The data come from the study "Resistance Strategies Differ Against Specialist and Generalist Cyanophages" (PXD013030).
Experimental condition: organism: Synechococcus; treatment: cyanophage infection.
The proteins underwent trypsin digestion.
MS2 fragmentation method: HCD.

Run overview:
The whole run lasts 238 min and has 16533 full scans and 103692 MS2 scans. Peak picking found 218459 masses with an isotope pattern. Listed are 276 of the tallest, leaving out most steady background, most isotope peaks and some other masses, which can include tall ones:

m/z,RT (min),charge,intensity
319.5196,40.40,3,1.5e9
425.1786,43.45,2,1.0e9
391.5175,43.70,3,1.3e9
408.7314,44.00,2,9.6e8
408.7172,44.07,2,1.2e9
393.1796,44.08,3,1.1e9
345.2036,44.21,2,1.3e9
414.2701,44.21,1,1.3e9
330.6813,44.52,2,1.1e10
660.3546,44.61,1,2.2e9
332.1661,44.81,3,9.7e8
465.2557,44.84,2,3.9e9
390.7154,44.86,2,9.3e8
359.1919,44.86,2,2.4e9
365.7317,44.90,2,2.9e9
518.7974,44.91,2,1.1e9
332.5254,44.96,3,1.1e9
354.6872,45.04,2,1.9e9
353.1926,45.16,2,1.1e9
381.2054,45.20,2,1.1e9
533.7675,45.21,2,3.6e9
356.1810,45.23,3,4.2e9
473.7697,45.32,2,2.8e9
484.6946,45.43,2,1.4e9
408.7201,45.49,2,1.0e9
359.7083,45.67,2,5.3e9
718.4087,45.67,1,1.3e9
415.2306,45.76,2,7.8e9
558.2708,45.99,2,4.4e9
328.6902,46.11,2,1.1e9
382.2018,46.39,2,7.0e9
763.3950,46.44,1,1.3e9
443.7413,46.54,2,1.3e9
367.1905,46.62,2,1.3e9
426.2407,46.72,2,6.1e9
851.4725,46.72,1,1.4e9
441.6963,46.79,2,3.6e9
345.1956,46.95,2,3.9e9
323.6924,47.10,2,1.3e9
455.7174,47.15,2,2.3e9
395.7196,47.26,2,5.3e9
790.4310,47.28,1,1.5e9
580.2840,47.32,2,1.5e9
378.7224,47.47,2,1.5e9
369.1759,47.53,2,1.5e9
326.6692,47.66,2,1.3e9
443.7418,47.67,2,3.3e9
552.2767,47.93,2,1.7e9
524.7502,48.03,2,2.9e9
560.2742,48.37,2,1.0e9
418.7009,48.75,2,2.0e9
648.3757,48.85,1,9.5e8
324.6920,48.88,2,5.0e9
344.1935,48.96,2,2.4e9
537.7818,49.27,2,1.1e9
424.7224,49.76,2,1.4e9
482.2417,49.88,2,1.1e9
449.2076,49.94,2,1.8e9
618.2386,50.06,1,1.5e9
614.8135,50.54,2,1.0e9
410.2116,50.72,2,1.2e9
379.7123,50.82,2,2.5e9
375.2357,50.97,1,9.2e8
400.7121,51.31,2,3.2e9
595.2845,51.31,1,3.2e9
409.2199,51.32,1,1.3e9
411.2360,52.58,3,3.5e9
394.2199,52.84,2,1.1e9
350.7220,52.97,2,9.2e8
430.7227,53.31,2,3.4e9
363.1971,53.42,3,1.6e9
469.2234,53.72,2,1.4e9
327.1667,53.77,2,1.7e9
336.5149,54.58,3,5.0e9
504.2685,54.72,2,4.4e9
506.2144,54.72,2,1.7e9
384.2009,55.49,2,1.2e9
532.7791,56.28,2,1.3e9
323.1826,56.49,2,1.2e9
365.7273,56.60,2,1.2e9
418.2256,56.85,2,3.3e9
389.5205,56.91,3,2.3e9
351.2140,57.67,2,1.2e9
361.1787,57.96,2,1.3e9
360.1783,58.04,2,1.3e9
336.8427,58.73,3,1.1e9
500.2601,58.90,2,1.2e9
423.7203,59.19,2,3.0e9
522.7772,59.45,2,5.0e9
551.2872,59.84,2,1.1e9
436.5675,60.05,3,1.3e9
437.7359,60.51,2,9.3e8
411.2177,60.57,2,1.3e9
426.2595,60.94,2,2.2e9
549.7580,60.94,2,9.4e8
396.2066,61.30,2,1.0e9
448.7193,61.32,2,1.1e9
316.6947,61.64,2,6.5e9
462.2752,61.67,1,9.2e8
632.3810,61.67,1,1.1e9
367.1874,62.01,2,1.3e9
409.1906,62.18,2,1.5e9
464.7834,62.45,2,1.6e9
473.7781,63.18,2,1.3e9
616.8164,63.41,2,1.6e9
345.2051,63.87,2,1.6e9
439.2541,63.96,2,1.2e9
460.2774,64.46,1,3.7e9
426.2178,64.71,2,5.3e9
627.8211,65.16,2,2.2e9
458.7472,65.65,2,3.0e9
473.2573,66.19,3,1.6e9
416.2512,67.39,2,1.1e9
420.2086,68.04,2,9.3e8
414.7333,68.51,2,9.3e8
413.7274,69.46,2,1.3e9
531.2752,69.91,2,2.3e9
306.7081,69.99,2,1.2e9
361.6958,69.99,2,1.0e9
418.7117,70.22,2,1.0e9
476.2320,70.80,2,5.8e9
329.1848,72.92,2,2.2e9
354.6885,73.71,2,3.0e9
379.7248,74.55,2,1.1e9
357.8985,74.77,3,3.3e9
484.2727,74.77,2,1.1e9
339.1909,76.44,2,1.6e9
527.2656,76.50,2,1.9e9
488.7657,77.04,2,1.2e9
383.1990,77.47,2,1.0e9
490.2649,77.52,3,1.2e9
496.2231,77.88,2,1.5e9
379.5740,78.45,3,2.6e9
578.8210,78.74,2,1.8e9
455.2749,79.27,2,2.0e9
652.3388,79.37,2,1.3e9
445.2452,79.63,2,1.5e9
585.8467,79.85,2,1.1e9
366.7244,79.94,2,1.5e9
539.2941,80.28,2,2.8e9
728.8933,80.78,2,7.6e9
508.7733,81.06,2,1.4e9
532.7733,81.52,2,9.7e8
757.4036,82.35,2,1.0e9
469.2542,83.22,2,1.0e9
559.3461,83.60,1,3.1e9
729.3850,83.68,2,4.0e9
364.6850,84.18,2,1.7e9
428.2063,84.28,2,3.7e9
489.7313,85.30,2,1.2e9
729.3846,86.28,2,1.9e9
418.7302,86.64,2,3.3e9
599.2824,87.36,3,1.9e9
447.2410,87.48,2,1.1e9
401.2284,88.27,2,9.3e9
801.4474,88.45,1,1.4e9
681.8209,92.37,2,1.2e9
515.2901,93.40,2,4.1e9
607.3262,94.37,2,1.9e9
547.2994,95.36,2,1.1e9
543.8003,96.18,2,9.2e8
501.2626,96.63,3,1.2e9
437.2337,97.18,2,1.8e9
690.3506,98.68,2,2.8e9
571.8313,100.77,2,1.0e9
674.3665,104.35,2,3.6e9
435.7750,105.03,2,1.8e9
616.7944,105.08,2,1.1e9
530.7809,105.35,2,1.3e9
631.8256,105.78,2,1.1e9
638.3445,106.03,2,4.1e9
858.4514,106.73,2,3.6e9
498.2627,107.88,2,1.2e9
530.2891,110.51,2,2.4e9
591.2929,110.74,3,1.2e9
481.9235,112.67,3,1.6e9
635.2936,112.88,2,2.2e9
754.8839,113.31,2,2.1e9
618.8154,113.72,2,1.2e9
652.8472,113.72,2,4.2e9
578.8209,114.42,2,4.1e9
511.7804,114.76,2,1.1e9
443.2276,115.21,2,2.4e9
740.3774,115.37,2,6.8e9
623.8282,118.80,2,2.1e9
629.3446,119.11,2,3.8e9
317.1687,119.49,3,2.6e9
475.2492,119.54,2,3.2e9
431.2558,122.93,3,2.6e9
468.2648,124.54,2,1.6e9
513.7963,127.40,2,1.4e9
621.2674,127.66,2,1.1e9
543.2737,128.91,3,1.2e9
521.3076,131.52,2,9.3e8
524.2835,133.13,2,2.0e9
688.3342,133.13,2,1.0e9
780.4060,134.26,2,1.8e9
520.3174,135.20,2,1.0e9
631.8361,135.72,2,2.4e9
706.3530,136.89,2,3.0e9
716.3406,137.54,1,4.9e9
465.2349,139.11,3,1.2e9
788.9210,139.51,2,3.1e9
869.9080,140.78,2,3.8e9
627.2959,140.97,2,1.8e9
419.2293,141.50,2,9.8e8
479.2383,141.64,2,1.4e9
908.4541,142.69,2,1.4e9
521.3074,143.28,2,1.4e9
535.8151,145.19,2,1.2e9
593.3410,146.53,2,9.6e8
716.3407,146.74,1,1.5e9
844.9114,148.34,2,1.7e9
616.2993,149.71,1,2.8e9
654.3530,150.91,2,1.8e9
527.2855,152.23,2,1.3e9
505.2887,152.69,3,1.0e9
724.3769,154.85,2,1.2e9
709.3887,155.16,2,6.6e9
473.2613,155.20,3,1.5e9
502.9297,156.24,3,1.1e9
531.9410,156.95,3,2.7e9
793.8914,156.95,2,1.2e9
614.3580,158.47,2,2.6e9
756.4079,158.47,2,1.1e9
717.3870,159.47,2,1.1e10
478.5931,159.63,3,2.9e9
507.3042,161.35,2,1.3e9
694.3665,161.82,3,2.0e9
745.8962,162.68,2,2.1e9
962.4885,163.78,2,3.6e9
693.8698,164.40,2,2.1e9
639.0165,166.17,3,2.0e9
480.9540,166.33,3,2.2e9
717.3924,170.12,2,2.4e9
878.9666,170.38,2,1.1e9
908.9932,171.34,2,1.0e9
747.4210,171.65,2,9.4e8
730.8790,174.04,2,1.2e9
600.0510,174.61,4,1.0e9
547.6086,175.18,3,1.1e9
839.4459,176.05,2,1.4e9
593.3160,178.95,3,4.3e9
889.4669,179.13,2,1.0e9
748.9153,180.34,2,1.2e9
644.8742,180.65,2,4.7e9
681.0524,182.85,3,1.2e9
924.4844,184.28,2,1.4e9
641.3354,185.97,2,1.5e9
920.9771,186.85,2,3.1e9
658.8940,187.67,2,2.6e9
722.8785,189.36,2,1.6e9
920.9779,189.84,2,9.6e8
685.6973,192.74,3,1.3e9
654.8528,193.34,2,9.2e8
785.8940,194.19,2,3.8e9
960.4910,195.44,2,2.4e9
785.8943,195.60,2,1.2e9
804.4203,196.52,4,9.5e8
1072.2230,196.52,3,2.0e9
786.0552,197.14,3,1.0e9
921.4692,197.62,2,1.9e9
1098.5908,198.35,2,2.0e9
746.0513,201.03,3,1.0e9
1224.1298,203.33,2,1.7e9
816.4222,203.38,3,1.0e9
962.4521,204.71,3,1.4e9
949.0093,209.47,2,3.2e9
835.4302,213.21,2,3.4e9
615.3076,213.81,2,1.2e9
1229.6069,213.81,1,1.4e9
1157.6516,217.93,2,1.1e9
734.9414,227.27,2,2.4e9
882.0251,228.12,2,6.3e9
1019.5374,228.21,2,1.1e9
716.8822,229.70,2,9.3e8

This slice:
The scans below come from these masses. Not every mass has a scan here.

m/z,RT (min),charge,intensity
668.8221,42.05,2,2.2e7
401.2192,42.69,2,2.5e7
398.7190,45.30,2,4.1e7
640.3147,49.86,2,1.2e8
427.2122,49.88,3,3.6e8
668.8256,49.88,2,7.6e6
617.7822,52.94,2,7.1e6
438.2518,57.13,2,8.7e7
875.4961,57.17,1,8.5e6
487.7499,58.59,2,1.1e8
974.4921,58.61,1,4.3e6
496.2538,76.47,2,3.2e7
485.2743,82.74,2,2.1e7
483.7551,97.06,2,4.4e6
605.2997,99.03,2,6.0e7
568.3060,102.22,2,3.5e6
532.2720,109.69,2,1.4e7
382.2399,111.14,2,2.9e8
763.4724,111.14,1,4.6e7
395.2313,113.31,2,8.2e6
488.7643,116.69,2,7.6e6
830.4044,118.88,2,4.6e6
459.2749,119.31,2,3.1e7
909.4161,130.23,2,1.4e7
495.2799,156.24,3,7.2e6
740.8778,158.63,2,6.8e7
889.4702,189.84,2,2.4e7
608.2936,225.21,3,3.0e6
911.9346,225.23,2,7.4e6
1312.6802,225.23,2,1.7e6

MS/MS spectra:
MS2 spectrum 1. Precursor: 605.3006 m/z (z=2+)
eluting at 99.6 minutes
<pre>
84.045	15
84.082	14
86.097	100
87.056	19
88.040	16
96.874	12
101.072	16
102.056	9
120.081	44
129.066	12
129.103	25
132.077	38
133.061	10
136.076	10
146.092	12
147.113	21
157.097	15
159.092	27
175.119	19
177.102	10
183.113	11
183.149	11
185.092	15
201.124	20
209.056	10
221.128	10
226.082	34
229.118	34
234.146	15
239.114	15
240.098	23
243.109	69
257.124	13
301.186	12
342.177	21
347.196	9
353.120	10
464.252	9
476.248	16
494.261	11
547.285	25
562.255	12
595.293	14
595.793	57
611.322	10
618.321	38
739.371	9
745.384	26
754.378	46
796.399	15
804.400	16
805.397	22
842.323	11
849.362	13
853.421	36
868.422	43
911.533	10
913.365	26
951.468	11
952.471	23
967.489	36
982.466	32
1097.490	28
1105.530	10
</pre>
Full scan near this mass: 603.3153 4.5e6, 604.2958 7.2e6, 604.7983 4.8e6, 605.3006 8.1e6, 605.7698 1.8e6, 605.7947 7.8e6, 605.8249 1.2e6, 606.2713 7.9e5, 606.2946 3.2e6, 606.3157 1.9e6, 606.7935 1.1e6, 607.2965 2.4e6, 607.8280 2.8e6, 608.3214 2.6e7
Peak assignments: 147.11 [y1], 347.20 [y3], 494.26 [y4], 754.38 [y6], 868.42 [y7], 967.49 [y8], 243.11 [b2], 342.18 [b3], 129.10 [y1-H2O], 476.25 [y4-H2O], 226.08 [b2-NH3], 87.06 [a1], 84.05 [immonium E-H2O], 84.08 [immonium K-NH3], 101.07 [immonium Q], 102.06 [immonium E], 120.08 [immonium F], 136.08 [immonium Y]
Proposed sequence: NQVNPYFAEK (secure)

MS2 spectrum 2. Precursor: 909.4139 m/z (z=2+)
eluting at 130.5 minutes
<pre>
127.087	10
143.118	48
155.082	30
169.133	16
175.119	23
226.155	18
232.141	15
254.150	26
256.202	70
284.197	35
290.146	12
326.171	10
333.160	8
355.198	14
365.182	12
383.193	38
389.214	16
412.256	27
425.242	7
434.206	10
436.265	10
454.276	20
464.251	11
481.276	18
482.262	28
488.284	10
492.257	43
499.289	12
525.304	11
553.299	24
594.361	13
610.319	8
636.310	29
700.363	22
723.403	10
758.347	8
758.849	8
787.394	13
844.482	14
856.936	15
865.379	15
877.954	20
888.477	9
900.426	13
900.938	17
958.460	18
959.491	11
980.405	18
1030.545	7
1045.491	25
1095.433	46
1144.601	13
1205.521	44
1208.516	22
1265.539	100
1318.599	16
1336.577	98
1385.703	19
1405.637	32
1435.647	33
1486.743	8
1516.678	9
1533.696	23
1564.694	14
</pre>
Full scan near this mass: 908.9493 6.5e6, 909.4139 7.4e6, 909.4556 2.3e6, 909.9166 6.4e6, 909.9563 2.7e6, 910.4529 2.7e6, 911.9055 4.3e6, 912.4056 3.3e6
Peak assignments: 175.12 [y1], 232.14 [y2], 492.26 [y4], 636.31 [y6], 865.38 [y8], 980.41 [y9], 1095.43 [y10], 1208.52 [y11], 1265.54 [y12], 1336.58 [y13], 1435.65 [y14], 1564.69 [y15], 155.08 [b2], 254.15 [b3], 383.19 [b4], 482.26 [b5], 553.30 [b6], 610.32 [b7], 723.40 [b8], 365.18 [b4-H2O], 464.25 [b5-H2O], 127.09 [a2], 226.16 [a3], 355.20 [a4], 525.30 [a6], 326.17 [internal PVE], 425.24 [internal PVEV]
Proposed sequence: GPVEVAGLDDNDGSPYGR (probable)

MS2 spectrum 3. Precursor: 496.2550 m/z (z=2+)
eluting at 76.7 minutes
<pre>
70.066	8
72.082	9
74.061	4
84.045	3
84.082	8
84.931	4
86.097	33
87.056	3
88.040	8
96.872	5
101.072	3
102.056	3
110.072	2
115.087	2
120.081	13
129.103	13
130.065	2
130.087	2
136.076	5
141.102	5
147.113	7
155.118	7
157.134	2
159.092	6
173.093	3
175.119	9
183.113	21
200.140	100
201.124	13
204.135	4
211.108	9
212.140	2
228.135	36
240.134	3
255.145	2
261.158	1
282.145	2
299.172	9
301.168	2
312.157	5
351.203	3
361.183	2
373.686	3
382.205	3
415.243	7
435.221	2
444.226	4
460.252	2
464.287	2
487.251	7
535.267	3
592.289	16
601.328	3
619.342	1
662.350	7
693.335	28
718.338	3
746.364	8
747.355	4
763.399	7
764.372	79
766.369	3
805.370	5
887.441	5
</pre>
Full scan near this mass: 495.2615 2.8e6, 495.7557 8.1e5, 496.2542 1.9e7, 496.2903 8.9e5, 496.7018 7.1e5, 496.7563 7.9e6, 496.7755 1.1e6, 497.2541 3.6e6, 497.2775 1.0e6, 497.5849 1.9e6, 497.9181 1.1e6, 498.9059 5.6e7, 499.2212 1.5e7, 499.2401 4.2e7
Peak assignments: 175.12 [y1], 535.27 [y4], 592.29 [y5], 693.34 [y6], 764.37 [y7], 228.14 [b2], 299.17 [b3], 746.36 [y7-H2O], 373.69 [y7-H2O²⁺], 211.11 [b2-NH3], 282.15 [b3-NH3], 382.21 [b4-H2O], 87.06 [a1], 200.14 [a2], 487.25 [precursor-H2O²⁺], 173.09 [internal AT], 183.11 [internal SL-H2O], 201.12 [internal SL], 74.06 [immonium T], 86.10 [immonium L/I]
Proposed sequence: NIATGSLC(cam)R (secure)

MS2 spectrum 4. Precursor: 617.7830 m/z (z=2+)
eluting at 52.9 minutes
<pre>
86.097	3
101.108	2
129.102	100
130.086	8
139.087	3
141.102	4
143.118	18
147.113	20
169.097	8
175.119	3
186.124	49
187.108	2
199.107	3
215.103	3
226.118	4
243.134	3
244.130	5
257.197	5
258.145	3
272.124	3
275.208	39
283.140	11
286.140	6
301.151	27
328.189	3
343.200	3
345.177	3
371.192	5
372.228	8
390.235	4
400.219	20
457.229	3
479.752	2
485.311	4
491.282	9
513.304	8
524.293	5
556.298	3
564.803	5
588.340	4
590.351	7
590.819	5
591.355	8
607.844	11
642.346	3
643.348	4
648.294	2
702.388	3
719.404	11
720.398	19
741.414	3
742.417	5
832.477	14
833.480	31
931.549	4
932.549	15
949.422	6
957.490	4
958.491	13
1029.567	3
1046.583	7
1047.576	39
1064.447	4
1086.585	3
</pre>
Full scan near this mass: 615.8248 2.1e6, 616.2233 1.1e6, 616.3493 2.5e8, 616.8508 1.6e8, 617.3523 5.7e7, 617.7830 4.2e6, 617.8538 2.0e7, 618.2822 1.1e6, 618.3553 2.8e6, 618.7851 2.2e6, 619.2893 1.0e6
Peak assignments: 175.12 [y1], 648.29 [y5], 949.42 [y8], 1064.45 [y9], 286.14 [b2], 143.12 [a1], 258.15 [a2], 86.10 [immonium L/I]
Proposed sequence: (cam)-LDTEASEEQR (outside chance)

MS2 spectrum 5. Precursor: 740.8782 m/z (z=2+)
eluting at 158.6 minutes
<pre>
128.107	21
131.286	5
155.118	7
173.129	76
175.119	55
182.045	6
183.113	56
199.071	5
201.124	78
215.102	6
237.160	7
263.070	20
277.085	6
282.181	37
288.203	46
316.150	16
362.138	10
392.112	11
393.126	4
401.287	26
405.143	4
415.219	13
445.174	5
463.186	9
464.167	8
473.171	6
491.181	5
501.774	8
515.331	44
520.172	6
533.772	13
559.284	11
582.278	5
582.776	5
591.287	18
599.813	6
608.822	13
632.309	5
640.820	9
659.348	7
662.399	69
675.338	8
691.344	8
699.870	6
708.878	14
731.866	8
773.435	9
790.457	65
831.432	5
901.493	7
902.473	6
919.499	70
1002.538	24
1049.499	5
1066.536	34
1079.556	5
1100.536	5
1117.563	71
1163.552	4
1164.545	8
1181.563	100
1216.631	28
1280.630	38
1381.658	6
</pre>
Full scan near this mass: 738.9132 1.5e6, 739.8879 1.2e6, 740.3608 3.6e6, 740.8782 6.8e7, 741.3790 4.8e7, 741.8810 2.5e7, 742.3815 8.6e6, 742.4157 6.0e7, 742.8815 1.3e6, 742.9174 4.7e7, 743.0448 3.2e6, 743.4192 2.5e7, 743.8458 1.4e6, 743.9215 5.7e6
Peak assignments: 175.12 [y1], 288.20 [y2], 401.29 [y3], 515.33 [y4], 662.40 [y5], 790.46 [y6], 919.50 [y7], 1066.54 [y8], 533.77 [y8²⁺], 1181.56 [y9], 591.29 [y9²⁺], 1280.63 [y10], 640.82 [y10²⁺], 691.34 [y11²⁺], 201.12 [b2], 415.22 [b4], 773.44 [y6-NH3], 901.49 [y7-H2O], 902.47 [y7-NH3], 1002.54 [y8-CH4SO], 501.77 [y8-CH4SO²⁺], 1117.56 [y9-CH4SO], 1163.55 [y9-H2O], 1164.55 [y9-NH3], 559.28 [y9-CH4SO²⁺], 582.28 [y9-H2O²⁺], 582.78 [y9-NH3²⁺], 1216.63 [y10-CH4SO], 608.82 [y10-CH4SO²⁺], 632.31 [y10-NH3²⁺], 659.35 [y11-CH4SO²⁺], 183.11 [b2-H2O], 282.18 [b3-H2O], 173.13 [a2], 708.88 [precursor-CH4SO²⁺], 731.87 [precursor-H2O²⁺], 215.10 [internal VD], 263.07 [internal DM(ox)], 277.09 [internal M(ox)E], 316.15 [internal TVD], 362.14 [internal VDM(ox)], 392.11 [internal DM(ox)E], 405.14 [internal M(ox)EQ], 463.19 [internal TVDM(ox)], 491.18 [internal VDM(ox)E], 520.17 [internal DM(ox)EQ]
Proposed sequence: VTVDM(ox)EQFNLLR (secure)

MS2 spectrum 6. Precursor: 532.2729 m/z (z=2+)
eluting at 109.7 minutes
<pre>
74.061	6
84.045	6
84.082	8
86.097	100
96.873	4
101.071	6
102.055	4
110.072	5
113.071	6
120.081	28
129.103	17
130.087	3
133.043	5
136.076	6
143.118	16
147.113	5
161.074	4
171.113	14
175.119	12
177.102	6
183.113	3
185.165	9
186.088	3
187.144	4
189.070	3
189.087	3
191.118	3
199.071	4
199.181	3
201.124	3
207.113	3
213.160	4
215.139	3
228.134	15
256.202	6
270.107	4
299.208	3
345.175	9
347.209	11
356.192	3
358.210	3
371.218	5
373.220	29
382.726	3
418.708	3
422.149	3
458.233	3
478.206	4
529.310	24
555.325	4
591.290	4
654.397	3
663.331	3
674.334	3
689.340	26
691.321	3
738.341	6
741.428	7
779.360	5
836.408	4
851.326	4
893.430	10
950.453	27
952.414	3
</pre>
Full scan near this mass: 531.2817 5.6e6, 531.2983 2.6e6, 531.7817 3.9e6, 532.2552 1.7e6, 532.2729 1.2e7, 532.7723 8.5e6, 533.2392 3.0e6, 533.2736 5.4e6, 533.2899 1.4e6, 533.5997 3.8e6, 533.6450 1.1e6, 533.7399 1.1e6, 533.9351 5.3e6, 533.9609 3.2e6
Peak assignments: 175.12 [y1], 373.22 [y3], 529.31 [y5], 689.34 [y6], 345.18 [y6²⁺], 836.41 [y7], 418.71 [y7²⁺], 893.43 [y8], 950.45 [y9], 171.11 [b2], 228.13 [b3], 691.32 [b7], 356.19 [y3-NH3], 143.12 [a2], 663.33 [a7], 422.15 [internal GGFC(cam)], 74.06 [immonium T], 86.10 [immonium L/I], 120.08 [immonium F], 133.04 [immonium C(cam)]
Proposed sequence: IGGFC(cam)GVPTR (secure)

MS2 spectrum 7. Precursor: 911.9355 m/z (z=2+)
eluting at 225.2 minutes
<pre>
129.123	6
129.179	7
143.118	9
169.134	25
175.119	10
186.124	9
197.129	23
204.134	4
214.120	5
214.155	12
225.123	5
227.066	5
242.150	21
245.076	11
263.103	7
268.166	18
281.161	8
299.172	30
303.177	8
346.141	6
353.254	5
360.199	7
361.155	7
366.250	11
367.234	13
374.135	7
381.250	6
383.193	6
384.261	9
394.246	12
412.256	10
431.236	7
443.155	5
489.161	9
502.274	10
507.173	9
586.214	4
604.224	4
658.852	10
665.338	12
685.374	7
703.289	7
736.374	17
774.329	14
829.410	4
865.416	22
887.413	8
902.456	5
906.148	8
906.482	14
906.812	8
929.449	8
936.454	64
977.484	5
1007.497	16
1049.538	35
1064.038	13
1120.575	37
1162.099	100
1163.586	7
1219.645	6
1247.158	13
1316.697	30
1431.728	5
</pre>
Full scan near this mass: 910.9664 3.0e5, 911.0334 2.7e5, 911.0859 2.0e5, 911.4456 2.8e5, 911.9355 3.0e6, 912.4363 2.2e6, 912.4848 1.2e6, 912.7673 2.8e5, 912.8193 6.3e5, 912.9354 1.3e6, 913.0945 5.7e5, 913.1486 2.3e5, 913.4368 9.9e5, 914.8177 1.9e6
Peak assignments: 175.12 [y1], 303.18 [y3], 360.20 [y4], 431.24 [y5], 502.27 [y6], 665.34 [y7], 736.37 [y8], 865.42 [y9], 936.45 [y10], 1049.54 [y11], 1120.58 [y12], 1219.65 [y13], 1316.70 [y14], 658.85 [y14²⁺], 1431.73 [y15], 245.08 [b2], 507.17 [b4], 604.22 [b5], 703.29 [b6], 774.33 [b7], 887.41 [b8], 227.07 [b2-H2O], 374.14 [b3-H2O], 489.16 [b4-H2O], 586.21 [b5-H2O], 169.13 [internal PV-CO], 197.13 [internal PV], 263.10 [internal DF], 268.17 [internal PVA], 381.25 [internal PVAI], 383.19 [internal DPVA]
Proposed sequence: EDFDPVAIAEAYAAGGAR (secure)

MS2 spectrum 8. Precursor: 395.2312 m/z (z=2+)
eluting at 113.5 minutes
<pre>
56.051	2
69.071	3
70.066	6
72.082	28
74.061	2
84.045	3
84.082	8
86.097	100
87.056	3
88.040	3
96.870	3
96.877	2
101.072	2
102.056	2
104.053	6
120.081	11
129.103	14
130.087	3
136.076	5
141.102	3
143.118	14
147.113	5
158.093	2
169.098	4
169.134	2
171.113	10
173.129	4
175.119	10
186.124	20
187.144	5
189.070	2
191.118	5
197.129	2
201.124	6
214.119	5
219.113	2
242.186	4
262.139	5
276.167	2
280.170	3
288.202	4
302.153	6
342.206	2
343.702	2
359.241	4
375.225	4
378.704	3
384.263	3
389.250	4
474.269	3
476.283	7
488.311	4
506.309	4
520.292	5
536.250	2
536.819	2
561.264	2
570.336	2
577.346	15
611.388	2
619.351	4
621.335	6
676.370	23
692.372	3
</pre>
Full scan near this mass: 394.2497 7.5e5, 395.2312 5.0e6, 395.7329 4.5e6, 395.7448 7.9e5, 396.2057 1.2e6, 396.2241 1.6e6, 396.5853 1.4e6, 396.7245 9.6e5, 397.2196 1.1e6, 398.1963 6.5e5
Peak assignments: 147.11 [y1], 262.14 [y2], 375.23 [y3], 488.31 [y4], 619.35 [y5], 676.37 [y6], 171.11 [b2], 302.15 [b3], 129.10 [y1-H2O], 130.09 [y1-NH3], 143.12 [a2], 189.07 [internal GM], 84.08 [immonium K-NH3], 86.10 [immonium L/I], 88.04 [immonium D], 104.05 [immonium M]
Proposed sequence: IGMLLDK (secure)

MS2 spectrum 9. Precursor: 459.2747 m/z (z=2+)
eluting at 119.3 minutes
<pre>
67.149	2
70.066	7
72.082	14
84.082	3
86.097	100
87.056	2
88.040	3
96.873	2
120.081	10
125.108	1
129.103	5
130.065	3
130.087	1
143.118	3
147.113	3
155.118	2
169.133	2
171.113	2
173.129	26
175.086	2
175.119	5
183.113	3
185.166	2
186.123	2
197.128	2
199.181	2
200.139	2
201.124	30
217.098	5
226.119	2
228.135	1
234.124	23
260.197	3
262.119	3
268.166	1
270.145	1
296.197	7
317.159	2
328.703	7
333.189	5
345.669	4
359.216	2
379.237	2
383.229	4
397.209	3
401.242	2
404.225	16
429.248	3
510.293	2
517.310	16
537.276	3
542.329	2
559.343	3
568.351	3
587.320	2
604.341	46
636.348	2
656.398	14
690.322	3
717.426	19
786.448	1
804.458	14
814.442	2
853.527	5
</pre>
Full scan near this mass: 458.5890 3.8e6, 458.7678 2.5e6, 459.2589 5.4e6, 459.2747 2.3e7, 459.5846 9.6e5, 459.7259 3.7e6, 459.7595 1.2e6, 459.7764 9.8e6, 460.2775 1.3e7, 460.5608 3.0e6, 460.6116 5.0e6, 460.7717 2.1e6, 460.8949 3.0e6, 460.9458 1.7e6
Peak assignments: 175.12 [y1], 333.19 [y3], 404.23 [y4], 517.31 [y5], 604.34 [y6], 717.43 [y7], 359.22 [y7²⁺], 804.46 [y8], 201.12 [b2], 401.24 [b4], 587.32 [y6-NH3], 786.45 [y8-H2O], 183.11 [b2-H2O], 296.20 [b3-H2O], 383.23 [b4-H2O], 173.13 [a2], 86.10 [immonium L/I]
Proposed sequence: LSISLASAR (secure)

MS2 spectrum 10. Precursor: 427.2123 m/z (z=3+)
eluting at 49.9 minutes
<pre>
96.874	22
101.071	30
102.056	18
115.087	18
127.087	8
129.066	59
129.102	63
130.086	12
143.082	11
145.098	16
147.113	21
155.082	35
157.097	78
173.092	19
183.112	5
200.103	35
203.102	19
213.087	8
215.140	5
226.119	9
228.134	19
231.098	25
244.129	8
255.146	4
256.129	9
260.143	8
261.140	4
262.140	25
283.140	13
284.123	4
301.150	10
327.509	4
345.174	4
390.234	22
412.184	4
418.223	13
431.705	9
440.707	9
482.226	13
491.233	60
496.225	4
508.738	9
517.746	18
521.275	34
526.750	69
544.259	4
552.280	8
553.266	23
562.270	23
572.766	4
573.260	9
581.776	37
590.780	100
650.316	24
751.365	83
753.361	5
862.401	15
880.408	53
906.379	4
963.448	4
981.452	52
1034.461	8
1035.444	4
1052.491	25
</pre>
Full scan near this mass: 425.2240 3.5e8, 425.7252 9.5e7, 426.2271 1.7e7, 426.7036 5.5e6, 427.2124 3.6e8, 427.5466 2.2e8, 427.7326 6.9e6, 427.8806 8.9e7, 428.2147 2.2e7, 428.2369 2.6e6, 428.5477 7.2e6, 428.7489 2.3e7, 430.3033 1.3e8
Peak assignments: 147.11 [y1], 262.14 [y2], 390.23 [y3], 521.28 [y4], 261.14 [y4²⁺], 650.32 [y5], 751.37 [y6], 880.41 [y7], 440.71 [y7²⁺], 981.45 [y8], 491.23 [y8²⁺], 1052.49 [y9], 526.75 [y9²⁺], 562.27 [y10²⁺], 590.78 [y11²⁺], 157.10 [b2], 228.13 [b3], 130.09 [y1-NH3], 244.13 [y2-H2O], 862.40 [y7-H2O], 431.71 [y7-H2O²⁺], 963.45 [y8-H2O], 482.23 [y8-H2O²⁺], 517.75 [y9-H2O²⁺], 553.27 [y10-H2O²⁺], 581.78 [y11-H2O²⁺], 129.10 [a2], 101.07 [internal GA-CO], 115.09 [internal AA-CO], 129.07 [internal GA], 143.08 [internal AA], 145.10 [internal AT-CO], 155.08 [internal AT-H2O], 173.09 [internal AT], 200.10 [internal GAA], 203.10 [internal TE-CO], 213.09 [internal TE-H2O], 231.10 [internal TE], 260.14 [internal MK], 301.15 [internal GAAT], 102.06 [immonium E]
Proposed sequence: VGAATETEMKDK (secure)

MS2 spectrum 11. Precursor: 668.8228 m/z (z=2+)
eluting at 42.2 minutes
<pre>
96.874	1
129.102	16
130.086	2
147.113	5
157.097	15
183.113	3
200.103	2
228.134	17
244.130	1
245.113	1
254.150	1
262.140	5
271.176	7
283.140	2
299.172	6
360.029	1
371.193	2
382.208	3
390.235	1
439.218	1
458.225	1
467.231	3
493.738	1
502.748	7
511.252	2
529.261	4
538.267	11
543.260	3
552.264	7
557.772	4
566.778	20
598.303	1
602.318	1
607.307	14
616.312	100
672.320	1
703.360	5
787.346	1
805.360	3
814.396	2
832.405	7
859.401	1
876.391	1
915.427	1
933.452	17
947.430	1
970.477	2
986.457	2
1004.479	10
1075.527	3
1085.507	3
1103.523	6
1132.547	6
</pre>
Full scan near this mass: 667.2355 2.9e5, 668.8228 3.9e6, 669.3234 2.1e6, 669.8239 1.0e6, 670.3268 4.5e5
Peak assignments: 147.11 [y1], 262.14 [y2], 390.24 [y3], 157.10 [b2], 228.13 [b3], 299.17 [b4], 529.26 [b6], 130.09 [y1-NH3], 244.13 [y2-H2O], 245.11 [y2-NH3], 382.21 [b5-H2O], 511.25 [b6-H2O], 129.10 [a2], 271.18 [a4], 200.10 [internal GAA]
Proposed sequence: VGAATETE(cam)MKDK (uncertain); alternatively VGAATETEM(cam)KDK (outside chance); alternatively VGAATETEMK(cam)DK (outside chance)
The fragments leave the site open.

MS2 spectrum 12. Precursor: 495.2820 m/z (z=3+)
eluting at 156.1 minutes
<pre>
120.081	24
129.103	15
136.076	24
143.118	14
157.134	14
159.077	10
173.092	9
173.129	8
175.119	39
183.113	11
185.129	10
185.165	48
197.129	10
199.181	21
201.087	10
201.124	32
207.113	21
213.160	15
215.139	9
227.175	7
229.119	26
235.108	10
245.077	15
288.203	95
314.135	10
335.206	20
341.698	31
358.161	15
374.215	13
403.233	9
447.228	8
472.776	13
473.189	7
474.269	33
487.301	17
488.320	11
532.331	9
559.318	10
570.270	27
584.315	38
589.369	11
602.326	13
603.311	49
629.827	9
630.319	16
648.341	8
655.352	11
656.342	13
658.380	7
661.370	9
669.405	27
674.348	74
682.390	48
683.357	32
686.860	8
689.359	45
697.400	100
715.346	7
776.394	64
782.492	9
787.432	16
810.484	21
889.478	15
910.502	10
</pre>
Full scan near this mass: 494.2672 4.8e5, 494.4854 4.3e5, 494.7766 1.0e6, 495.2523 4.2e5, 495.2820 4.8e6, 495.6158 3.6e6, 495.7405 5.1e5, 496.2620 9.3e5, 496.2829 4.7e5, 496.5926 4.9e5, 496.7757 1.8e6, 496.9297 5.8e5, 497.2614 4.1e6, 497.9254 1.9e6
Peak assignments: 175.12 [y1], 288.20 [y2], 403.23 [y3], 474.27 [y4], 603.31 [y5], 674.35 [y6], 787.43 [y7], 584.32 [b6], 697.40 [b7], 810.48 [b8], 656.34 [y6-H2O], 669.41 [a7], 782.49 [a8]
Proposed sequence: GREALGLLAEADLR (secure)

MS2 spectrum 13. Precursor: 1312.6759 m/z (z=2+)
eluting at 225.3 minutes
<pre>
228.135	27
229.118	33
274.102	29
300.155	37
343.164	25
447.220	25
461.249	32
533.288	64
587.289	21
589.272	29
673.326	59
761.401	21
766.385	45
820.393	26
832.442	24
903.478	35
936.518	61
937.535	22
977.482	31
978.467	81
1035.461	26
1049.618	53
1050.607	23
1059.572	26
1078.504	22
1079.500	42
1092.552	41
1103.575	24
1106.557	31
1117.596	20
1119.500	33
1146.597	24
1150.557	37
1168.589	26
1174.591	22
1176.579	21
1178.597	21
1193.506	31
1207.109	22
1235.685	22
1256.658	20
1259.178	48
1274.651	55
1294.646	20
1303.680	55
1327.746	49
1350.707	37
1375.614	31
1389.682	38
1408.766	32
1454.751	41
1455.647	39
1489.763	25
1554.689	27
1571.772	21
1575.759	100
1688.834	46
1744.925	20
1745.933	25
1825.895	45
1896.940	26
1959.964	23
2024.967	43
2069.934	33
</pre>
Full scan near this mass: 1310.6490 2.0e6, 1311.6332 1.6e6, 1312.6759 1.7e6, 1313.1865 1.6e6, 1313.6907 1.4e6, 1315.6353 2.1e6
Peak assignments: 533.29 [y4], 761.40 [y6], 832.44 [y7], 903.48 [y8], 1059.57 [y10], 1146.60 [y11], 1274.65 [y12], 1389.68 [y13], 1575.76 [y14], 1688.83 [y15], 1825.90 [y16], 1896.94 [y17], 1092.55 [y20²⁺], 936.52 [b9], 1049.62 [b10], 1235.69 [b11], 1350.71 [b12], 1256.66 [y12-H2O], 1303.68 [precursor-H2O²⁺], 228.14 [internal GVA], 300.16 [internal ALD], 343.16 [internal DQV]
Proposed sequence: IVIDLSSAHIWDQSGVAALDQVMR (secure)

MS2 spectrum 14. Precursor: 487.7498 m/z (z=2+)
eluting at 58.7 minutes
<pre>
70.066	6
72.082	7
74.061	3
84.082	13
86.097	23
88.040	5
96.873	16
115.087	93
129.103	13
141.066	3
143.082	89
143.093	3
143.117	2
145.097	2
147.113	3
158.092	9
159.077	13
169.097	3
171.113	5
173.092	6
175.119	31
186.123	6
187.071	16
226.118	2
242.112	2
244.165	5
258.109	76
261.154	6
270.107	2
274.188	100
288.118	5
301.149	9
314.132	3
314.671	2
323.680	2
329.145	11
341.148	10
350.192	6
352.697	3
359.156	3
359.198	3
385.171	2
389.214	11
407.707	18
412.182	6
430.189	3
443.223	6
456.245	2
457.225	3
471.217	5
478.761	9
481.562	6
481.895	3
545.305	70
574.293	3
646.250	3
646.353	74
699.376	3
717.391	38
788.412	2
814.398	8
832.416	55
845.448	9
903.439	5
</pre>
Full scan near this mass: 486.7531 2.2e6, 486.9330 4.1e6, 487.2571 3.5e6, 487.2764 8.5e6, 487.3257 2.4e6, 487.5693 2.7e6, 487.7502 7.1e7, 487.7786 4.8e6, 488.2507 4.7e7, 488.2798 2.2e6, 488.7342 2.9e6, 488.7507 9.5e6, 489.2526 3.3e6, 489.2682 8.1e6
Peak assignments: 175.12 [y1], 274.19 [y2], 389.21 [y3], 545.31 [y5], 646.35 [y6], 323.68 [y6²⁺], 717.39 [y7], 359.20 [y7²⁺], 832.42 [y8], 143.08 [b2], 258.11 [b3], 329.15 [b4], 158.09 [y1-NH3], 314.67 [y6-H2O²⁺], 699.38 [y7-H2O], 350.19 [y7-H2O²⁺], 407.71 [y8-H2O²⁺], 443.22 [y9-H2O²⁺], 412.18 [b5-H2O], 115.09 [a2], 301.15 [a4], 141.07 [internal TG-H2O], 145.10 [internal AT-CO], 159.08 [internal TG], 173.09 [internal AT], 187.07 [internal AD], 270.11 [internal DAT-H2O], 288.12 [internal DAT], 359.16 [internal ADAT], 72.08 [immonium V], 74.06 [immonium T], 88.04 [immonium D]
Proposed sequence: AADATGVDVR (secure)

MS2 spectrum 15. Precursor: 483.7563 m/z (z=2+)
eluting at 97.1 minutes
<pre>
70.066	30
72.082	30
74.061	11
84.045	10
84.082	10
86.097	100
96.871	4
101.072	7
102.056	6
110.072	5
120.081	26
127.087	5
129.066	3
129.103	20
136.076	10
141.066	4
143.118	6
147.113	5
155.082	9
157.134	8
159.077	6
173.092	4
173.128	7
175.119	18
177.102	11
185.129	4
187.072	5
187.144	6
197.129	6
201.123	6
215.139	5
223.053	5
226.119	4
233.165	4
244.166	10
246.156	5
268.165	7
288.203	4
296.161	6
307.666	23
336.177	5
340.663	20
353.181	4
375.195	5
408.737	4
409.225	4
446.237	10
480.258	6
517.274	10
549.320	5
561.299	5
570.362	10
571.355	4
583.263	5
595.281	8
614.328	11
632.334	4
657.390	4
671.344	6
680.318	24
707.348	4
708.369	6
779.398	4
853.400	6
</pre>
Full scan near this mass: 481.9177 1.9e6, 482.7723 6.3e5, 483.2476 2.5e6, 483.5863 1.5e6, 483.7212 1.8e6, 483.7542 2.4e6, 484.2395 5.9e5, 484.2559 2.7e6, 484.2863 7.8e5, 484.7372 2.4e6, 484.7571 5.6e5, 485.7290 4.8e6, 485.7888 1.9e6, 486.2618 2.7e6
Peak assignments: 175.12 [y1], 246.16 [y2], 375.20 [y3], 446.24 [y4], 517.27 [y5], 614.33 [y6], 307.67 [y6²⁺], 671.34 [y7], 336.18 [y7²⁺], 296.16 [b3], 353.18 [b4], 84.05 [a1], 197.13 [a2], 268.17 [a3], 127.09 [internal GP-CO], 129.07 [internal AG], 155.08 [internal GP], 157.13 [internal LA-CO], 185.13 [internal LA], 226.12 [internal AGP], 70.07 [immonium P], 86.10 [immonium L/I], 101.07 [immonium Q], 102.06 [immonium E]
Proposed sequence: (pyro)-QLAGPAAEAR (secure)

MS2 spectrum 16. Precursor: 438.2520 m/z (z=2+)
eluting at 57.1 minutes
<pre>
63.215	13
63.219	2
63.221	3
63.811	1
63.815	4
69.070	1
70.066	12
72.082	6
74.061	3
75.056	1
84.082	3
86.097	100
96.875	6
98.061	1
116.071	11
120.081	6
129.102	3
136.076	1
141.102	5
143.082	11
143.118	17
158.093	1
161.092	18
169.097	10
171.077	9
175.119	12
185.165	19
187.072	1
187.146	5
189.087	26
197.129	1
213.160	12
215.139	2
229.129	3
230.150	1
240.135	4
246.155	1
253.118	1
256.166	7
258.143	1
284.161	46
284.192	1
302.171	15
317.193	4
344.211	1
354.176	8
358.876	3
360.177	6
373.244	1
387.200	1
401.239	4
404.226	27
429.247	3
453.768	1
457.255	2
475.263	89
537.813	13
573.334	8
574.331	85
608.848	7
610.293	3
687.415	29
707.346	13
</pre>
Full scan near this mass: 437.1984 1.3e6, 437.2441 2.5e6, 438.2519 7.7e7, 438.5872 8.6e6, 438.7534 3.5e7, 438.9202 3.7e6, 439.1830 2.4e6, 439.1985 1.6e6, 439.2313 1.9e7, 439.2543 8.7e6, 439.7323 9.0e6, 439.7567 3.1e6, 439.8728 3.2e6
Peak assignments: 175.12 [y1], 246.16 [y2], 317.19 [y3], 404.23 [y4], 475.26 [y5], 574.33 [y6], 687.42 [y7], 344.21 [y7²⁺], 189.09 [b2], 302.17 [b3], 401.24 [b4], 158.09 [y1-NH3], 229.13 [y2-NH3], 387.20 [y4-NH3], 457.26 [y5-H2O], 171.08 [b2-H2O], 284.16 [b3-H2O], 161.09 [a2], 373.24 [a4], 429.25 [precursor-H2O²⁺], 143.08 [internal AA], 185.17 [internal IV-CO], 187.15 [internal TI-CO], 197.13 [internal TI-H2O], 213.16 [internal IV], 215.14 [internal TI], 240.14 [internal VAS-H2O], 258.14 [internal VAS], 72.08 [immonium V], 74.06 [immonium T], 86.10 [immonium L/I]
Proposed sequence: STIVASAAR (secure)

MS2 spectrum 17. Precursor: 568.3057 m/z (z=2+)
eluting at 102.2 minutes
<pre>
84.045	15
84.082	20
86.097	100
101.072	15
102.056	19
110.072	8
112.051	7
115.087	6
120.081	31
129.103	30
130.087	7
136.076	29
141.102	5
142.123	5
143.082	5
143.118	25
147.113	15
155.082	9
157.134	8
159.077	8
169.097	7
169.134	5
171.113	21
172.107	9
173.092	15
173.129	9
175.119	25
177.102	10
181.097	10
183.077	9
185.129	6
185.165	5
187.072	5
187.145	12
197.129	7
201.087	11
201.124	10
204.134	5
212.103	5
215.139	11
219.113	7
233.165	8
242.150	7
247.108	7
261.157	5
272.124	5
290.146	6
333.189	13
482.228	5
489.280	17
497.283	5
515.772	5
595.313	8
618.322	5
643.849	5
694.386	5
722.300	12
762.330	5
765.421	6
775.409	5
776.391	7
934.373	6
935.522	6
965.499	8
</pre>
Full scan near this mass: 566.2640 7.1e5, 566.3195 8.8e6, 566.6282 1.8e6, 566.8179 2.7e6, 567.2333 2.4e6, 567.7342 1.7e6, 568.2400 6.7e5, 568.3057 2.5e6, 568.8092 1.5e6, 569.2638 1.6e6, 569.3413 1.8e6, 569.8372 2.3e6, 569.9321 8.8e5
Peak assignments: 147.11 [y1], 482.23 [y4], 595.31 [y5], 694.39 [y6], 765.42 [y7], 965.50 [y9], 171.11 [b2], 242.15 [b3], 129.10 [y1-H2O], 130.09 [y1-NH3], 143.12 [a2], 272.12 [internal AAE], 84.05 [immonium E-H2O], 84.08 [immonium K-NH3], 86.10 [immonium L/I], 102.06 [immonium E]
Proposed sequence: VAAEAVLSM(ox)TK (secure)

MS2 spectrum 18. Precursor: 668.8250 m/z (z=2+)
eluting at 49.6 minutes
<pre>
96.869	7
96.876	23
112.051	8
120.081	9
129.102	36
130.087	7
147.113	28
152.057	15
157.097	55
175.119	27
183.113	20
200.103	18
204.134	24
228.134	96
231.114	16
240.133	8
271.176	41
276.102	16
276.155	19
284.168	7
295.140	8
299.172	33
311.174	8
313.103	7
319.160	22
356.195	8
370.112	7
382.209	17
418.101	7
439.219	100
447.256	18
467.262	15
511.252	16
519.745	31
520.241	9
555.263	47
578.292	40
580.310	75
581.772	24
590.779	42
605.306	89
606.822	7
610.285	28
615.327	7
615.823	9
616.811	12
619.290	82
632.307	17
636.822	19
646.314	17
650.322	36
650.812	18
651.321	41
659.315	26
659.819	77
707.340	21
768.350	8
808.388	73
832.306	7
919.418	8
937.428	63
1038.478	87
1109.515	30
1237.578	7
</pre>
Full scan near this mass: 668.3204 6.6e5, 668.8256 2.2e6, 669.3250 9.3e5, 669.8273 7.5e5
Compared with scan 10, this peptide measures about 57.02 Da heavier. Shared peaks include that scan's b2, b3 and y1. Moved by the same mass: that scan's y2 to 319.16, y3 to 447.26, y4 to 578.29, y5 to 707.34, y6 to 808.39.
Peak assignments: 147.11 [y1], 319.16 [y2], 447.26 [y3], 578.29 [y4], 707.34 [y5], 808.39 [y6], 937.43 [y7], 1038.48 [y8], 519.75 [y8²⁺], 1109.52 [y9], 555.26 [y9²⁺], 590.78 [y10²⁺], 1237.58 [y11], 619.29 [y11²⁺], 157.10 [b2], 228.13 [b3], 299.17 [b4], 130.09 [y1-NH3], 919.42 [y7-H2O], 581.77 [y10-H2O²⁺], 610.29 [y11-H2O²⁺], 382.21 [b5-H2O], 511.25 [b6-H2O], 129.10 [a2], 271.18 [a4], 659.82 [precursor-H2O²⁺], 200.10 [internal GAA]
Proposed sequence: VGAATETEMKD(cam)K (favoured); alternatively VGAATETEMK(cam)DK (outside chance)
The fragments leave the site open.

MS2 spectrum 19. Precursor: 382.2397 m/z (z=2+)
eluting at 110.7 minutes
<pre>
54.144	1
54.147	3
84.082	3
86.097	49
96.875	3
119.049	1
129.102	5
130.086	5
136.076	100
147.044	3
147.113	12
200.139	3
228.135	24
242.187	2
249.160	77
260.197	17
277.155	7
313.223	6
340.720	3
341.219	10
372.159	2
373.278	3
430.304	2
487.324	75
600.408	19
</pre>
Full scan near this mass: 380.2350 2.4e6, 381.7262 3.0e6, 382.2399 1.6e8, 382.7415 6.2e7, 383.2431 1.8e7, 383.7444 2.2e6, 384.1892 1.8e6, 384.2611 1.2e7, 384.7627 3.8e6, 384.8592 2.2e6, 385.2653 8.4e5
Peak assignments: 147.11 [y1], 260.20 [y2], 373.28 [y3], 430.30 [y4], 487.32 [y5], 600.41 [y6], 277.16 [b2], 129.10 [y1-H2O], 130.09 [y1-NH3], 242.19 [y2-H2O], 249.16 [a2], 228.14 [internal IGG], 341.22 [internal IGGI], 84.08 [immonium K-NH3], 86.10 [immonium L/I], 136.08 [immonium Y]
Proposed sequence: YIGGILK (secure)

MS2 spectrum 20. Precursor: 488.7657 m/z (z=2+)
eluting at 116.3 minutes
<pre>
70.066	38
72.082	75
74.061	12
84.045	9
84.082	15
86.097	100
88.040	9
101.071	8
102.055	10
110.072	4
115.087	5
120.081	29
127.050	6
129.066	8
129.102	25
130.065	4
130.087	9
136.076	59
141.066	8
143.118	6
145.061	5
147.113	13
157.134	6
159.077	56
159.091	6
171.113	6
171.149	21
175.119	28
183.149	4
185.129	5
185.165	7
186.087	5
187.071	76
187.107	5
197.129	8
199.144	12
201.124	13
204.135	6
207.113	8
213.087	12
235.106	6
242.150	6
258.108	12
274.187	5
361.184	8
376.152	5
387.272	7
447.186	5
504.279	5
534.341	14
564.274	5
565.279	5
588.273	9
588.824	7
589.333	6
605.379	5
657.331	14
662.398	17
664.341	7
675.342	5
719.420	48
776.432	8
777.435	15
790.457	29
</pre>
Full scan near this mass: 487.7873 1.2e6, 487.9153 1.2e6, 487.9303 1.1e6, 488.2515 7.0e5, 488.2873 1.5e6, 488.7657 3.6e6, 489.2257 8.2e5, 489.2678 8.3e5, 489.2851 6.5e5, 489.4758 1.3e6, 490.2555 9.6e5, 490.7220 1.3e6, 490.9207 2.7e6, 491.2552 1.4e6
Peak assignments: 175.12 [y1], 274.19 [y2], 387.27 [y3], 534.34 [y4], 605.38 [y5], 662.40 [y6], 719.42 [y7], 790.46 [y8], 187.07 [b2], 258.11 [b3], 88.04 [a1], 159.08 [a2], 101.07 [internal AG-CO], 129.07 [internal AG], 186.09 [internal AGG], 72.08 [immonium V], 86.10 [immonium L/I], 120.08 [immonium F]
Proposed sequence: DAAGGAFLVR (secure)

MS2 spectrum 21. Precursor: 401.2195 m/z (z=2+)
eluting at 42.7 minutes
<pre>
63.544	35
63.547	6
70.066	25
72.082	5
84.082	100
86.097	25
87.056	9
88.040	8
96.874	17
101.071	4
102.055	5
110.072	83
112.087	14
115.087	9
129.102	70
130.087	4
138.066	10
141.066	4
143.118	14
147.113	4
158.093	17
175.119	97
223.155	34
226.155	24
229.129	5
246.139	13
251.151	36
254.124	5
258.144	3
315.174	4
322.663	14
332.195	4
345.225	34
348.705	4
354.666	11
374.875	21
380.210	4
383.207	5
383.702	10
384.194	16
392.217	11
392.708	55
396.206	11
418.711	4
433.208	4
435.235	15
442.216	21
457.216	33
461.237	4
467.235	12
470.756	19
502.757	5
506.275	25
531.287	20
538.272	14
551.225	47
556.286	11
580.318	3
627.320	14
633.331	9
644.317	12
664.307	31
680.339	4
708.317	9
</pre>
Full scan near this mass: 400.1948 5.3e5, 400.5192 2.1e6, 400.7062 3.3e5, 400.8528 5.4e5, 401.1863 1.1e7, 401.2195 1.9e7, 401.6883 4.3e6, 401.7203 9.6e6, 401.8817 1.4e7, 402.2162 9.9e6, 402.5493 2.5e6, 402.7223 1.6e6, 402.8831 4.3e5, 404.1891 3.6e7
Peak assignments: 175.12 [y1], 345.23 [y3], 531.29 [y5], 457.22 [b4], 556.29 [b5], 627.32 [b6], 158.09 [y1-NH3], 229.13 [y2-NH3], 254.12 [b2-NH3], 538.27 [b5-H2O], 87.06 [a1], 392.22 [precursor-H2O²⁺], 392.71 [precursor-NH3²⁺], 72.08 [immonium V], 88.04 [immonium D], 112.09 [immonium R-NH3]
Proposed sequence: NRADVAR (uncertain)

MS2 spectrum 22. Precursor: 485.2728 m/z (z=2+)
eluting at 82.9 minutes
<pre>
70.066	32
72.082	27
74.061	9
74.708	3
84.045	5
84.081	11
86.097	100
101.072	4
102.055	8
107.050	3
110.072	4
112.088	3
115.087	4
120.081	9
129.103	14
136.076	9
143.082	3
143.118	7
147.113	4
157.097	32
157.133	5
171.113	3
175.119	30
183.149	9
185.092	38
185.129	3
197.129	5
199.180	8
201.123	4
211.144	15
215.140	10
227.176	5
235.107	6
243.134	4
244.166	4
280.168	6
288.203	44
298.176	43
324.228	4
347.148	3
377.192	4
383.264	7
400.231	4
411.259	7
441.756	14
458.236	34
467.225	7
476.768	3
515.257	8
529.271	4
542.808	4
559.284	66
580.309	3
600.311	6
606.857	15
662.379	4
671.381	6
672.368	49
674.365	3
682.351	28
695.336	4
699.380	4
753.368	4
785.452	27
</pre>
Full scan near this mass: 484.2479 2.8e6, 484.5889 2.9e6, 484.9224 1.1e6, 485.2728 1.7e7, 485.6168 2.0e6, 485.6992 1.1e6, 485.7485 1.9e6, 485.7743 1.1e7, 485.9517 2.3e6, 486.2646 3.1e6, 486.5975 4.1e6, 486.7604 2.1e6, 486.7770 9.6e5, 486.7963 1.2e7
Peak assignments: 175.12 [y1], 458.24 [y4], 559.28 [y5], 672.37 [y6], 785.45 [y7], 441.76 [y8²⁺], 185.09 [b2], 298.18 [b3], 411.26 [b4], 280.17 [b3-H2O], 157.10 [a2], 383.26 [a4], 183.15 [internal PL-CO], 197.13 [internal IT-H2O], 199.18 [internal LI-CO], 211.14 [internal PL], 215.14 [internal IT], 227.18 [internal LI], 324.23 [internal PLI], 70.07 [immonium P], 74.06 [immonium T], 86.10 [immonium L/I], 112.09 [immonium R-NH3]
Proposed sequence: SPLITPADR (secure)

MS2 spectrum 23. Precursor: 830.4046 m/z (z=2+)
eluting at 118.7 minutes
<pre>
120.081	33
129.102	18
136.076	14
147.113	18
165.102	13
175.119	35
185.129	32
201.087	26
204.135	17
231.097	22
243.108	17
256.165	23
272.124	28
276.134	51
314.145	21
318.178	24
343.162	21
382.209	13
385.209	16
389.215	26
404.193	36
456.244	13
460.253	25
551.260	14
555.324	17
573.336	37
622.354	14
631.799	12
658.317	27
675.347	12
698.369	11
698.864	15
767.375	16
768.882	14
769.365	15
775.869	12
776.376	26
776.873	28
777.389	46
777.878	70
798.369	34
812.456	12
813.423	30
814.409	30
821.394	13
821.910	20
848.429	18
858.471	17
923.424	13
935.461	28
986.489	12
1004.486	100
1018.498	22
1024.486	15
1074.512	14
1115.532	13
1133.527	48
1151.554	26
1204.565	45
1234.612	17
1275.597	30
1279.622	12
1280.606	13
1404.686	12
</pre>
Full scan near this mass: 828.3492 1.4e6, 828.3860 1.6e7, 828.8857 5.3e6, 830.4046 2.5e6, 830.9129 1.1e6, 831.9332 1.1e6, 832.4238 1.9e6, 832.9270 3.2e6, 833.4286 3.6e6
Peak assignments: 147.11 [y1], 204.14 [y2], 318.18 [y4], 389.22 [y5], 460.25 [y6], 573.34 [y7], 858.47 [y10], 1018.50 [y11], 1133.53 [y12], 1204.57 [y13], 1275.60 [y14], 185.13 [b2], 256.17 [b3], 385.21 [b4], 456.24 [b5], 129.10 [y1-H2O], 821.39 [precursor-H2O²⁺], 243.11 [internal AGGG], 272.12 [internal AAE], 343.16 [internal AAEA]
Proposed sequence: LAAEAADC(cam)DAVLAAGGGK (secure)

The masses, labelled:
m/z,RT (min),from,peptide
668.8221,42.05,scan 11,VGAATETE(cam)MKDK (only a guess)
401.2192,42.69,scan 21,NRADVAR (uncertain)
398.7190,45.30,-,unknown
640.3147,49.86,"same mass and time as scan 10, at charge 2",VGAATETEMKDK
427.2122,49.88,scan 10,VGAATETEMKDK
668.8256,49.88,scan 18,VGAATETEMKD(cam)K (uncertain)
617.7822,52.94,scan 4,(cam)-LDTEASEEQR (only a guess)
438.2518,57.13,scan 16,STIVASAAR
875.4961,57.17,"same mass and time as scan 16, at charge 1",STIVASAAR
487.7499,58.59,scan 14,AADATGVDVR
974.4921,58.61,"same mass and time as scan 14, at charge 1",AADATGVDVR
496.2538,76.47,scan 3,NIATGSLC(cam)R
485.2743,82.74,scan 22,SPLITPADR
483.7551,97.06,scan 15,(pyro)-QLAGPAAEAR
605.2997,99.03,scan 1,NQVNPYFAEK
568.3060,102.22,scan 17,VAAEAVLSM(ox)TK
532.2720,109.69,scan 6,IGGFC(cam)GVPTR
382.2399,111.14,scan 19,YIGGILK
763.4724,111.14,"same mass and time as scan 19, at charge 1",YIGGILK
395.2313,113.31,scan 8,IGMLLDK
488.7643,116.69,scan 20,DAAGGAFLVR
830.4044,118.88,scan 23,LAAEAADC(cam)DAVLAAGGGK
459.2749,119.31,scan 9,LSISLASAR
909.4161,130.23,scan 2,GPVEVAGLDDNDGSPYGR
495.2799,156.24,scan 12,GREALGLLAEADLR
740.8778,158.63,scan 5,VTVDM(ox)EQFNLLR
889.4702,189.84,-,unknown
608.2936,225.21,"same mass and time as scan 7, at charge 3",EDFDPVAIAEAYAAGGAR
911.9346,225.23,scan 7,EDFDPVAIAEAYAAGGAR
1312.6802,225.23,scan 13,IVIDLSSAHIWDQSGVAALDQVMR